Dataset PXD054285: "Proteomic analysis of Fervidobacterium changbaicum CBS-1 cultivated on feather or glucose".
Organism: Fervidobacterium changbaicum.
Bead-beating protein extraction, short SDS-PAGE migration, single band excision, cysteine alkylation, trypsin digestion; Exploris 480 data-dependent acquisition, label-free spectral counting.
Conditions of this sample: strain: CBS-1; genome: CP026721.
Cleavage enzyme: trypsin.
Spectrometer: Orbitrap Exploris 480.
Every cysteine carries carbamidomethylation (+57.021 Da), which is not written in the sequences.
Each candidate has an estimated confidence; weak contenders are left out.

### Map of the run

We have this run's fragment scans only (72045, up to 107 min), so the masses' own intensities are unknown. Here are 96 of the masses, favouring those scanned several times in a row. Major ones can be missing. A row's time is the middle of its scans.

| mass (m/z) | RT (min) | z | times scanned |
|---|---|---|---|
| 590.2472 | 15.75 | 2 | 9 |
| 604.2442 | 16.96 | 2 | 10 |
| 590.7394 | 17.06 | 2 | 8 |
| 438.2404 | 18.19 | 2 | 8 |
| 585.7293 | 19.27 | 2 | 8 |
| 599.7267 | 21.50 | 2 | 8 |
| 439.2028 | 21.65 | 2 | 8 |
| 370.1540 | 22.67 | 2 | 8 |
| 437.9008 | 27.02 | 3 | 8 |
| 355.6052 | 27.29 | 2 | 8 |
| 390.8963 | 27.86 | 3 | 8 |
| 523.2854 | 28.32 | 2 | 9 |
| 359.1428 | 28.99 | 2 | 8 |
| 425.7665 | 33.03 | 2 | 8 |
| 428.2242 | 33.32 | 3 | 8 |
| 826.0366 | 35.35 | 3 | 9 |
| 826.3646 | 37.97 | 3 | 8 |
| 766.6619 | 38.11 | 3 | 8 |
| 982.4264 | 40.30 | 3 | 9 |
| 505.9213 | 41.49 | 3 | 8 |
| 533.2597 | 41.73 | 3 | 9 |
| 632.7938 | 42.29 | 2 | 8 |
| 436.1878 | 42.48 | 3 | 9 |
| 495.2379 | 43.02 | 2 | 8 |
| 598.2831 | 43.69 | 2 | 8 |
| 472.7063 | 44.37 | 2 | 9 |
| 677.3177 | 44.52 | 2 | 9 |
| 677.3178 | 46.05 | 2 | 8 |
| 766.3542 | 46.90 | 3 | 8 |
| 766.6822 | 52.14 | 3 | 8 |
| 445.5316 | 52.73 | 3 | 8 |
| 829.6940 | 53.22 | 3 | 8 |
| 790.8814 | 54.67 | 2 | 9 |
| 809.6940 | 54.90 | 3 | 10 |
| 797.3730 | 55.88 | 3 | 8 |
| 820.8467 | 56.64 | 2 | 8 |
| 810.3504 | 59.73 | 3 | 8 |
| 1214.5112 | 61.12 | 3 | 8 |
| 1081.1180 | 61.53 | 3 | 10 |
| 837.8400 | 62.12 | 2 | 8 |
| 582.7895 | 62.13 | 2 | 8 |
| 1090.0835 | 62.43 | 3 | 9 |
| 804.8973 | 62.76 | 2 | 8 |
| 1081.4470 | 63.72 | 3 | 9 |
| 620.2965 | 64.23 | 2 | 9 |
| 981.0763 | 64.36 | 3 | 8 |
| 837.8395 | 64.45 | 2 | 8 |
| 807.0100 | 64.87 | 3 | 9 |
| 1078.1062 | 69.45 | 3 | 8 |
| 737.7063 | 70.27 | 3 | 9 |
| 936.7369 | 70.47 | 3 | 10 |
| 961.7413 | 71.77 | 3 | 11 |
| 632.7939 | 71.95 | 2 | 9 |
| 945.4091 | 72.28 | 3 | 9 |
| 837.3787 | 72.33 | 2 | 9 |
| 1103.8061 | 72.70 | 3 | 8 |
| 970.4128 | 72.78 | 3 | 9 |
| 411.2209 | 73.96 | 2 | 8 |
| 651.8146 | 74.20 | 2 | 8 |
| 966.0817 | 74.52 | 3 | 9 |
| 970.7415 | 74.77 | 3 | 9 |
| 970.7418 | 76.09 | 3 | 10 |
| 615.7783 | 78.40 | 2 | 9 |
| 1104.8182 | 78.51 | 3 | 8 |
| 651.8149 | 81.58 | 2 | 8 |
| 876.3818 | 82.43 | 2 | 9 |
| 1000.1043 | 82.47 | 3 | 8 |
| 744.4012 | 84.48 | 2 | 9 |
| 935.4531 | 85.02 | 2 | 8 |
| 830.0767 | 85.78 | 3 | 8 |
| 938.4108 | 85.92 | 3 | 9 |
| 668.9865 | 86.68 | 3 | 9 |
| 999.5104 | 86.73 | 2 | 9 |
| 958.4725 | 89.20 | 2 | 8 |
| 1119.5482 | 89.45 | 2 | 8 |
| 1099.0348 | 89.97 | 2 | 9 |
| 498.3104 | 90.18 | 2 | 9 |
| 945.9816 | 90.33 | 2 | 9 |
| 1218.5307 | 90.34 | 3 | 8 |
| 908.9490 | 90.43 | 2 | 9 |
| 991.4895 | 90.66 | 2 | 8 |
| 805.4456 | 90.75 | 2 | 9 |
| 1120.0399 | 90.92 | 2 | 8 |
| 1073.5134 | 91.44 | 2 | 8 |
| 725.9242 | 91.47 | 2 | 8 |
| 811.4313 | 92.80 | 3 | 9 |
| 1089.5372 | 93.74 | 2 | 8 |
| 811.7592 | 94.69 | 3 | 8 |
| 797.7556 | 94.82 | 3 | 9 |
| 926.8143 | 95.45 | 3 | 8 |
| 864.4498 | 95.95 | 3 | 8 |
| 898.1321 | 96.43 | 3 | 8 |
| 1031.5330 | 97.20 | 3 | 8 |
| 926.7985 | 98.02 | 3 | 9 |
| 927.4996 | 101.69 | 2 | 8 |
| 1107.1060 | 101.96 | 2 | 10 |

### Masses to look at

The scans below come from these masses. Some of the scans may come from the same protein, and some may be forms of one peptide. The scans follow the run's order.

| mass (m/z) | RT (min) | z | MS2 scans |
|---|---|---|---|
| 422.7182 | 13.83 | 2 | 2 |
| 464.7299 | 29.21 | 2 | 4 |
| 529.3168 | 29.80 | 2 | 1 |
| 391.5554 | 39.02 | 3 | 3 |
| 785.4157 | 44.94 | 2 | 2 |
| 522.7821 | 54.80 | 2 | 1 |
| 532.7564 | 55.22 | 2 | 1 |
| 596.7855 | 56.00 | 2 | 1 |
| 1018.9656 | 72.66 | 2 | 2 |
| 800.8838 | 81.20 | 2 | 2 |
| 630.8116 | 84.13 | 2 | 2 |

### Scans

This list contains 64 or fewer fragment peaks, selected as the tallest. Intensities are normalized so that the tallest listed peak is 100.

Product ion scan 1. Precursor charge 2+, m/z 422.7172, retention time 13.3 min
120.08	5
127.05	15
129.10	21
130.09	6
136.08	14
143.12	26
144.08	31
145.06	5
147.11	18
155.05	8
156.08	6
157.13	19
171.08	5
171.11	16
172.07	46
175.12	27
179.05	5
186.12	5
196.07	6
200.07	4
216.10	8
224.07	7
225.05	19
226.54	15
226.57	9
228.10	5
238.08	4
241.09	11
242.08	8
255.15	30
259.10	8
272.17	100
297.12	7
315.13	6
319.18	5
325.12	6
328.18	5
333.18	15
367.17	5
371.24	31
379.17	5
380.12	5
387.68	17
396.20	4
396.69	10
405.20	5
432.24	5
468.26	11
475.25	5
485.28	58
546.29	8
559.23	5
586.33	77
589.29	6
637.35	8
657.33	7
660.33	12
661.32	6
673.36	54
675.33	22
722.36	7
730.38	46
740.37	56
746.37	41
Putative peptide: NGSTNVPR (prob. 99%)
Interpreted peaks:
* 127.05 = GS-H2O internal
* 144.08 = a2
* 145.06 = GS internal
* 155.05 = b2-NH3
* 172.07 = b2
* 175.12 = y1
* 216.10 = TN internal
* 241.09 = b3-H2O
* 242.08 = b3-NH3
* 255.15 = y2-NH3
* 259.10 = b3
* 272.17 = y2
* 328.18 = y6-H2O²⁺
* 371.24 = y3
* 468.26 = y4-NH3
* 485.28 = y4
* 586.33 = y5
* 673.36 = y6
* 730.38 = y7

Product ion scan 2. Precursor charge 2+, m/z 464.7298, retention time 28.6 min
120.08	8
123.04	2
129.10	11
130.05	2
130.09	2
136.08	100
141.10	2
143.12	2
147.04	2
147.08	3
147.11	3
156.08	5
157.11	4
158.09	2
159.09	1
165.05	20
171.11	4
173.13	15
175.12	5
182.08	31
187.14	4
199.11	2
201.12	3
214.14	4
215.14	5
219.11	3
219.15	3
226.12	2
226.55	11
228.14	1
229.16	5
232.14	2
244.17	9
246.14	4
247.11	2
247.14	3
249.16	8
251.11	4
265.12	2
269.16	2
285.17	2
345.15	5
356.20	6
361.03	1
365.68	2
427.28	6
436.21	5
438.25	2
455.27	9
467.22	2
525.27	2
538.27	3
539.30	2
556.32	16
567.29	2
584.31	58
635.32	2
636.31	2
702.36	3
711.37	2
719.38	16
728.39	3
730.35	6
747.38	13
Putative peptide: RQAVEYY (prob. 95%)
Interpreted peaks:
* 136.08 = immonium Y
* 143.12 = AV-CO internal
* 171.11 = AV internal
* 182.08 = y1
* 228.14 = b4²⁺
* 285.17 = b2
* 345.15 = y2
* 356.20 = b3
* 365.68 = b6-NH3²⁺
* 427.28 = a4
* 438.25 = b4-NH3
* 455.27 = b4
* 556.32 = a5
* 567.29 = b5-NH3
* 584.31 = b5
* 719.38 = a6
* 730.35 = b6-NH3
* 747.38 = b6

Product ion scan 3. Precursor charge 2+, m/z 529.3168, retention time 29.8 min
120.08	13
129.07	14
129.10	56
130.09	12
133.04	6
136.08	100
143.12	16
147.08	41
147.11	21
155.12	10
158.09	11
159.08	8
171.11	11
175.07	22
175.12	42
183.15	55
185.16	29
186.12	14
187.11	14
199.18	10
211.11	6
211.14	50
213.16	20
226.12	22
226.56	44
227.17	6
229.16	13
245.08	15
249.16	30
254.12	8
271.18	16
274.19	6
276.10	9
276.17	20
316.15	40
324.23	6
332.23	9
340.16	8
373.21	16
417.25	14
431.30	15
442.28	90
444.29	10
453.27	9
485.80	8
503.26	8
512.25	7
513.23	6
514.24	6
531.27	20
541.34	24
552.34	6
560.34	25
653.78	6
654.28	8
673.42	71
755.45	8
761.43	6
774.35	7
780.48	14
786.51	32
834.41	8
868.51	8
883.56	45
Putative peptide: SSPLLEVGKK (prob. 99%)
Interpreted peaks:
* 129.10 = y1-H2O
* 130.09 = y1-NH3
* 147.08 = a2
* 147.11 = y1
* 175.07 = b2
* 254.12 = b3-H2O
* 324.23 = PLL internal
* 332.23 = y3
* 431.30 = y4
* 442.28 = y8²⁺
* 453.27 = PLLE internal
* 485.80 = y9²⁺
* 552.34 = PLLEV internal
* 560.34 = y5
* 673.42 = y6
* 786.51 = y7
* 883.56 = y8

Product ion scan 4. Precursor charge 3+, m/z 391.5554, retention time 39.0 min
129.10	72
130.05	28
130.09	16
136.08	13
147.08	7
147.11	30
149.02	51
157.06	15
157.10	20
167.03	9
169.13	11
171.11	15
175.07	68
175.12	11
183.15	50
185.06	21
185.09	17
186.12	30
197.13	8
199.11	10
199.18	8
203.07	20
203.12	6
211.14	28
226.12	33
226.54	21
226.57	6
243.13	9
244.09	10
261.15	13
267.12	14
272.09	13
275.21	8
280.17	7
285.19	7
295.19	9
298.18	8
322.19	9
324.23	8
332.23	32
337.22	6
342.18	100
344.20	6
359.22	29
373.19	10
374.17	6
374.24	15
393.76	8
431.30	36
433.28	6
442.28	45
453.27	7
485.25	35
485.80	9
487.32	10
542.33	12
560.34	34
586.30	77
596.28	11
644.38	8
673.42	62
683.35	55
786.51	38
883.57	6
Relative to scan 3, the neutral mass is about 115.03 Da heavier. The peaks in common include scan 3's y1, y3, y4, y5, y6, y7, y8²⁺ and y9²⁺.
Putative peptide: DSSPLLEVGKK (prob. 99%)
Interpreted peaks:
* 129.10 = y1-H2O
* 130.09 = y1-NH3
* 147.11 = y1
* 175.07 = a2
* 185.06 = b2-H2O
* 203.07 = b2
* 272.09 = b3-H2O
* 275.21 = y2
* 280.17 = SPL-H2O internal
* 285.19 = VGK internal
* 295.19 = y8³⁺
* 298.18 = SPL internal
* 324.23 = PLL internal
* 332.23 = y3
* 337.22 = y6²⁺
* 393.76 = y7²⁺
* 431.30 = y4
* 433.28 = y8-H2O²⁺
* 442.28 = y8²⁺
* 453.27 = PLLE internal
* 485.80 = y9²⁺
* 542.33 = y5-H2O
* 560.34 = y5
* 673.42 = y6
* 786.51 = y7

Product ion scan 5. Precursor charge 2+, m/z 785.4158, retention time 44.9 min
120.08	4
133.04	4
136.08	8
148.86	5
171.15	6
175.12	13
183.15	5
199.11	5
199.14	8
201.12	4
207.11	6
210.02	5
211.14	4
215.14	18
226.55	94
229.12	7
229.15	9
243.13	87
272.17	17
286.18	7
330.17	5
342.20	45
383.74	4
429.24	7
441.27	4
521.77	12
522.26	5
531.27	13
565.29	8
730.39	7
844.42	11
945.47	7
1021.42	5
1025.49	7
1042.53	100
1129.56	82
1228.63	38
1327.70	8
Against scan 1, this peptide measures about 725.40 Da heavier. Recurring here: that scan's y1, y2 and y7.
Putative peptide: IEVVSPTNGSTNVPR (prob. 99%)
Interpreted peaks:
* 171.15 = VV-CO internal
* 175.12 = y1
* 199.11 = PT internal
* 199.14 = VV internal
* 201.12 = EV-CO internal
* 215.14 = a2
* 229.12 = EV internal
* 243.13 = b2
* 272.17 = y2
* 286.18 = VVS internal
* 342.20 = b3
* 441.27 = b4
* 521.77 = y10²⁺
* 565.29 = y11²⁺
* 730.39 = y7
* 844.42 = y8
* 945.47 = y9
* 1025.49 = y10-NH3
* 1042.53 = y10
* 1129.56 = y11
* 1228.63 = y12
* 1327.70 = y13

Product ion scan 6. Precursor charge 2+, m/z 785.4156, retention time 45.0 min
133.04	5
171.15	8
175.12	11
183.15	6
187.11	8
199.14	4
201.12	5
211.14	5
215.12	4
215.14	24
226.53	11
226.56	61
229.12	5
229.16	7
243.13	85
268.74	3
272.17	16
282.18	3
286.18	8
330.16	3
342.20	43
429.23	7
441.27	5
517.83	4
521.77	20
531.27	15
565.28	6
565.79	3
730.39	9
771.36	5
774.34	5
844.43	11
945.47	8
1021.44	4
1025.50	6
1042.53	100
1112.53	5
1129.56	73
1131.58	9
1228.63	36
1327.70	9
The same precursor as scan 5 and at about the same time. The peaks in common include scan 5's y8, y9, y10, y10²⁺, y11, y11²⁺, y12 and y13.
Putative peptide: IEVVSPTNGSTNVPR (prob. 99%)
Interpreted peaks:
* 171.15 = VV-CO internal
* 175.12 = y1
* 187.11 = VS internal
* 199.14 = VV internal
* 201.12 = EV-CO internal
* 215.14 = a2
* 229.12 = EV internal
* 243.13 = b2
* 272.17 = y2
* 286.18 = VVS internal
* 342.20 = b3
* 441.27 = b4
* 521.77 = y10²⁺
* 565.28 = y11²⁺
* 730.39 = y7
* 844.43 = y8
* 945.47 = y9
* 1025.50 = y10-NH3
* 1042.53 = y10
* 1112.53 = y11-NH3
* 1129.56 = y11
* 1228.63 = y12
* 1327.70 = y13

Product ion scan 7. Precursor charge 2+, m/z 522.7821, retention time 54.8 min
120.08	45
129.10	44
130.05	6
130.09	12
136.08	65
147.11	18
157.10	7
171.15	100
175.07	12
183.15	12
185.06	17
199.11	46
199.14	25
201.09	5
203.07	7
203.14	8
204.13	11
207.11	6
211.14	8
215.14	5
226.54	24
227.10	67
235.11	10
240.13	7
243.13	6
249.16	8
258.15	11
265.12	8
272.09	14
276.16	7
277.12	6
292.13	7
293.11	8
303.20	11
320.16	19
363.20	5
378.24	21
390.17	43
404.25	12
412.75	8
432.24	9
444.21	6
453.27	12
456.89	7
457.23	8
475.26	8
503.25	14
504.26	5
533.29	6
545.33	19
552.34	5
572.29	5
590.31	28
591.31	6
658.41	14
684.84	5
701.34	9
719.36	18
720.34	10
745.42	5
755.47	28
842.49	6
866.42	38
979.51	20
Relative to scan 4, the neutral mass is about 128.09 Da lighter. Recurring here: that scan's b2 and y1. Moved by the same mass: that scan's y3 to 204.13 (y2 here), y4 to 303.20 (y3 here), y5 to 432.24 (y4 here), y6 to 545.33 (y5 here), y7 to 658.41 (y6 here).
Putative peptide: DSSPLLEVGK (prob. 99%)
Interpreted peaks:
* 129.10 = y1-H2O
* 130.09 = y1-NH3
* 147.11 = y1
* 175.07 = a2
* 185.06 = b2-H2O
* 203.07 = b2
* 204.13 = y2
* 272.09 = b3-H2O
* 303.20 = y3
* 378.24 = y7²⁺
* 412.75 = y8-H2O²⁺
* 432.24 = y4
* 545.33 = y5
* 658.41 = y6
* 755.47 = y7
* 842.49 = y8
Likely also present: VVPEYLFEGEKEK/3 at m/z 522.94, with b2 199.14, y2 276.16, y3 404.25, y4 533.29, y5 590.31, y6 719.36, y7 866.42, y8 979.51

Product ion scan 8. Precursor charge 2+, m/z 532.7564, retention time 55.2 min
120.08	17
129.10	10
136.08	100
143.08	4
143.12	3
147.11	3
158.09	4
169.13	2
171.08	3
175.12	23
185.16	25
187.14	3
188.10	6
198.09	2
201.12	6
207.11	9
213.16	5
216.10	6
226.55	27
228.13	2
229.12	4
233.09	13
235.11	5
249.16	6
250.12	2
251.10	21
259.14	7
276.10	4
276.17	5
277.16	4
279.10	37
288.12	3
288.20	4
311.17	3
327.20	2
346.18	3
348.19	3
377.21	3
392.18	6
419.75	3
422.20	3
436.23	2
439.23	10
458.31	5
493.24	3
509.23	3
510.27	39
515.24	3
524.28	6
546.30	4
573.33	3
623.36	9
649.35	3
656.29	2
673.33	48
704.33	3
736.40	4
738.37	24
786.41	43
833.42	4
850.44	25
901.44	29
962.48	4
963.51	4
Putative peptide: YDLYAYTR (prob. 99%)
Interpreted peaks:
* 136.08 = immonium Y
* 158.09 = y1-NH3
* 175.12 = y1
* 201.12 = DL-CO internal
* 207.11 = YA-CO internal
* 229.12 = DL internal
* 235.11 = YA internal
* 249.16 = LY-CO internal
* 251.10 = a2
* 259.14 = y2-NH3
* 276.17 = y2
* 277.16 = LY internal
* 279.10 = b2
* 392.18 = b3
* 422.20 = y3-NH3
* 439.23 = y3
* 493.24 = y4-NH3
* 510.27 = y4
* 673.33 = y5
* 786.41 = y6
* 901.44 = y7

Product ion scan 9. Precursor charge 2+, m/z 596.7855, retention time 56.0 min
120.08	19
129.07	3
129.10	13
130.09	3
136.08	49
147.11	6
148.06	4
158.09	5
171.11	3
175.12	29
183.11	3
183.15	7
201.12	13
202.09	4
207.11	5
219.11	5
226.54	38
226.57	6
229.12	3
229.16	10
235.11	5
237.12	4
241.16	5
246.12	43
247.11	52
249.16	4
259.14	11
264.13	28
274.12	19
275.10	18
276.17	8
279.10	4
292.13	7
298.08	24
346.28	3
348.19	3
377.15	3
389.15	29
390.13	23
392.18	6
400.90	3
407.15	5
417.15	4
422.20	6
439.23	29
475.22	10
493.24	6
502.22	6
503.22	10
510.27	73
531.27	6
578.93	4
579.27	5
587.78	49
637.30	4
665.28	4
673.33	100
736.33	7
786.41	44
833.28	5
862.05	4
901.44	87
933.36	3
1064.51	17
Relative to scan 8, this peptide measures about 128.06 Da heavier. Shared peaks include scan 8's y1, y2, y3, y4, y5, y6 and y7. Moved by the same mass: scan 8's b2 to 407.15 (b3 here).
Putative peptide: QYDLYAYTR (prob. 99%)
Interpreted peaks:
* 136.08 = immonium Y
* 158.09 = y1-NH3
* 175.12 = y1
* 201.12 = DL-CO internal
* 207.11 = YA-CO internal
* 229.12 = DL internal
* 235.11 = YA internal
* 259.14 = y2-NH3
* 264.13 = a2
* 274.12 = b2-H2O
* 275.10 = b2-NH3
* 276.17 = y2
* 279.10 = YD internal
* 292.13 = b2
* 348.19 = LYA internal
* 389.15 = b3-H2O
* 390.13 = b3-NH3
* 392.18 = YDL internal
* 407.15 = b3
* 422.20 = y3-NH3
* 439.23 = y3
* 493.24 = y4-NH3
* 502.22 = b4-H2O
* 503.22 = b4-NH3
* 510.27 = y4
* 587.78 = parent-H2O²⁺
* 673.33 = y5
* 736.33 = b6-H2O
* 786.41 = y6
* 901.44 = y7
* 1064.51 = y8

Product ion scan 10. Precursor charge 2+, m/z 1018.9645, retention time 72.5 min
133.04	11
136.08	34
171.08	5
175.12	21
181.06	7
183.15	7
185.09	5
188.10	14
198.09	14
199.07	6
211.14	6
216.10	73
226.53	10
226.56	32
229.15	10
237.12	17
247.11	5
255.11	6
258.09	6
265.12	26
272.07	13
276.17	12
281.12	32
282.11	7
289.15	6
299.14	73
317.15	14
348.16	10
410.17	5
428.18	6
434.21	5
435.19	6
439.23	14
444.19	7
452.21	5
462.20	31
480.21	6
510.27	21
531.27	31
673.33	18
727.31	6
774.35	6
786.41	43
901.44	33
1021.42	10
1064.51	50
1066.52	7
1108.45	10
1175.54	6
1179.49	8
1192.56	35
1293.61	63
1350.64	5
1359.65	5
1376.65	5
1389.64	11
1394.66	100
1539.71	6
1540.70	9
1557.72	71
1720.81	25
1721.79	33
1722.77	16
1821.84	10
Compared with scan 9, the neutral mass is about 844.36 Da heavier. Recurring here: that scan's y1, y2, y3, y4, y5, y6, y7 and y8.
Putative peptide: NTTYYTTQYDLYAYTR (prob. 99%)
Interpreted peaks:
* 136.08 = immonium Y
* 175.12 = y1
* 188.10 = a2
* 198.09 = b2-H2O
* 199.07 = b2-NH3
* 216.10 = b2
* 237.12 = TY-CO internal
* 247.11 = TY-H2O internal
* 265.12 = TY internal
* 276.17 = y2
* 289.15 = a3
* 299.14 = b3-H2O
* 317.15 = b3
* 410.17 = TYY-H2O internal
* 428.18 = TYY internal
* 439.23 = y3
* 452.21 = a4
* 462.20 = b4-H2O
* 480.21 = b4
* 510.27 = y4
* 673.33 = y5
* 786.41 = y6
* 901.44 = y7
* 1064.51 = y8
* 1175.54 = y9-NH3
* 1192.56 = y9
* 1293.61 = y10
* 1376.65 = y11-H2O
* 1394.66 = y11
* 1539.71 = y12-H2O
* 1540.70 = y12-NH3
* 1557.72 = y12
* 1821.84 = y14

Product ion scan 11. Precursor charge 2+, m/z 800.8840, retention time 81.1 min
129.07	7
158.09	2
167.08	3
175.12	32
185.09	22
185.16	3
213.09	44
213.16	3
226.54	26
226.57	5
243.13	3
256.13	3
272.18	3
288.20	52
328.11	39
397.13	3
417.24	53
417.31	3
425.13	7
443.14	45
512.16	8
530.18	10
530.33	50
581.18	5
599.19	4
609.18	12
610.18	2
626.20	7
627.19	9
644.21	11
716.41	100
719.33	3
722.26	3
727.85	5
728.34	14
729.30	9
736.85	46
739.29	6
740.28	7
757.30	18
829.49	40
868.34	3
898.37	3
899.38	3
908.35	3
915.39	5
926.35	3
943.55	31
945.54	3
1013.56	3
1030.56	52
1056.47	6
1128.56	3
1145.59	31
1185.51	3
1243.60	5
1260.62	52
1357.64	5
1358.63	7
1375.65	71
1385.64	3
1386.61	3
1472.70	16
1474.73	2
Putative peptide: GAPDDDSNLWIEIR (prob. 99%)
Interpreted peaks:
* 129.07 = b2
* 158.09 = y1-NH3
* 175.12 = y1
* 185.09 = PD-CO internal
* 213.09 = PD internal
* 243.13 = IE internal
* 288.20 = y2
* 328.11 = PDD internal
* 417.24 = y3
* 443.14 = PDDD internal
* 530.33 = y4
* 644.21 = PDDDSN internal
* 716.41 = y5
* 727.85 = y12-H2O²⁺
* 728.34 = y12-NH3²⁺
* 736.85 = y12²⁺
* 829.49 = y6
* 868.34 = b9-NH3
* 1030.56 = y8
* 1128.56 = y9-NH3
* 1145.59 = y9
* 1260.62 = y10
* 1357.64 = y11-H2O
* 1358.63 = y11-NH3
* 1375.65 = y11
* 1472.70 = y12

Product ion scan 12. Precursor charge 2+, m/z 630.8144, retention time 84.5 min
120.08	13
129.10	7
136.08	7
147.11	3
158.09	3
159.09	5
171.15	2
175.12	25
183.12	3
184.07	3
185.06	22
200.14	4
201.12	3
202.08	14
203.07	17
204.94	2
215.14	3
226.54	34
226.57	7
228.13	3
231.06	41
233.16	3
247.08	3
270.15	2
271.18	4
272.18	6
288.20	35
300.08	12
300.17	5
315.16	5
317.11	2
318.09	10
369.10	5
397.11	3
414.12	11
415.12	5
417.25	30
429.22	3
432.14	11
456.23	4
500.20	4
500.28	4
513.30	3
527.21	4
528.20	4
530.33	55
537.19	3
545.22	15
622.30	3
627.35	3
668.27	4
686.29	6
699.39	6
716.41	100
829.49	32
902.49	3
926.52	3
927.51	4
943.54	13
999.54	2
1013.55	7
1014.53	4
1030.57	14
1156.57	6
Against scan 11, the neutral mass is about 340.14 Da lighter. Shared peaks include that scan's y1, y2, y3, y4, y5, y6 and y8.
Putative peptide: DDSNLWIEIR (prob. 99%)
Interpreted peaks:
* 158.09 = y1-NH3
* 159.09 = immonium W
* 175.12 = y1
* 184.07 = SN-H2O internal
* 200.14 = NL-CO internal
* 202.08 = SN internal
* 203.07 = a2
* 228.13 = NL internal
* 231.06 = b2
* 271.18 = y2-NH3
* 272.18 = LW-CO internal
* 288.20 = y2
* 300.08 = b3-H2O
* 300.17 = LW internal
* 315.16 = SNL internal
* 317.11 = DSN internal
* 318.09 = b3
* 414.12 = b4-H2O
* 417.25 = y3
* 429.22 = WIE internal
* 432.14 = b4
* 513.30 = y4-NH3
* 527.21 = b5-H2O
* 528.20 = b5-NH3
* 530.33 = y4
* 545.22 = b5
* 622.30 = parent-NH3²⁺
* 699.39 = y5-NH3
* 716.41 = y5
* 829.49 = y6
* 926.52 = y7-NH3
* 943.54 = y7
* 1013.55 = y8-NH3
* 1030.57 = y8

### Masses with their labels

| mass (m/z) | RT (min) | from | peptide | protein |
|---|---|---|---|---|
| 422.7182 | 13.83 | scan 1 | NGSTNVPR | Ig-like domain (Group 3) (A0ABX5QRR5) |
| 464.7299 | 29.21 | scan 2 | RQAVEYY | Ig-like domain (Group 3) (A0ABX5QRR5) |
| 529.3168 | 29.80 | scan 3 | SSPLLEVGKK | Ig-like domain (Group 3) (A0ABX5QRR5) |
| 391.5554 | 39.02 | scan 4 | DSSPLLEVGKK | Ig-like domain (Group 3) (A0ABX5QRR5) |
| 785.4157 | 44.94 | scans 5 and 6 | IEVVSPTNGSTNVPR | Ig-like domain (Group 3) (A0ABX5QRR5) |
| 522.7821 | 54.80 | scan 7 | DSSPLLEVGK | Ig-like domain (Group 3) (A0ABX5QRR5) |
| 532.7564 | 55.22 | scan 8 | YDLYAYTR | Ig-like domain (Group 3) (A0ABX5QRR5) |
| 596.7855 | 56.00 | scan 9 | QYDLYAYTR | Ig-like domain (Group 3) (A0ABX5QRR5) |
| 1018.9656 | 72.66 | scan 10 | NTTYYTTQYDLYAYTR | Ig-like domain (Group 3) (A0ABX5QRR5) |
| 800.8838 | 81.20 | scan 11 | GAPDDDSNLWIEIR | Ig-like domain (Group 3) (A0ABX5QRR5) |
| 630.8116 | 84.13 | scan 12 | DDSNLWIEIR | Ig-like domain (Group 3) (A0ABX5QRR5) |

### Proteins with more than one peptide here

- Scans 1, 2, 3, 4, 5, 6, 7, 8, 9, 10, 11 and 12: 11 peptides of Ig-like domain (Group 3) (CBS1_04245, A0ABX5QRR5). These scans cover residues 339-361, 384-397, 439-449 and 479-493 of its 656 residues.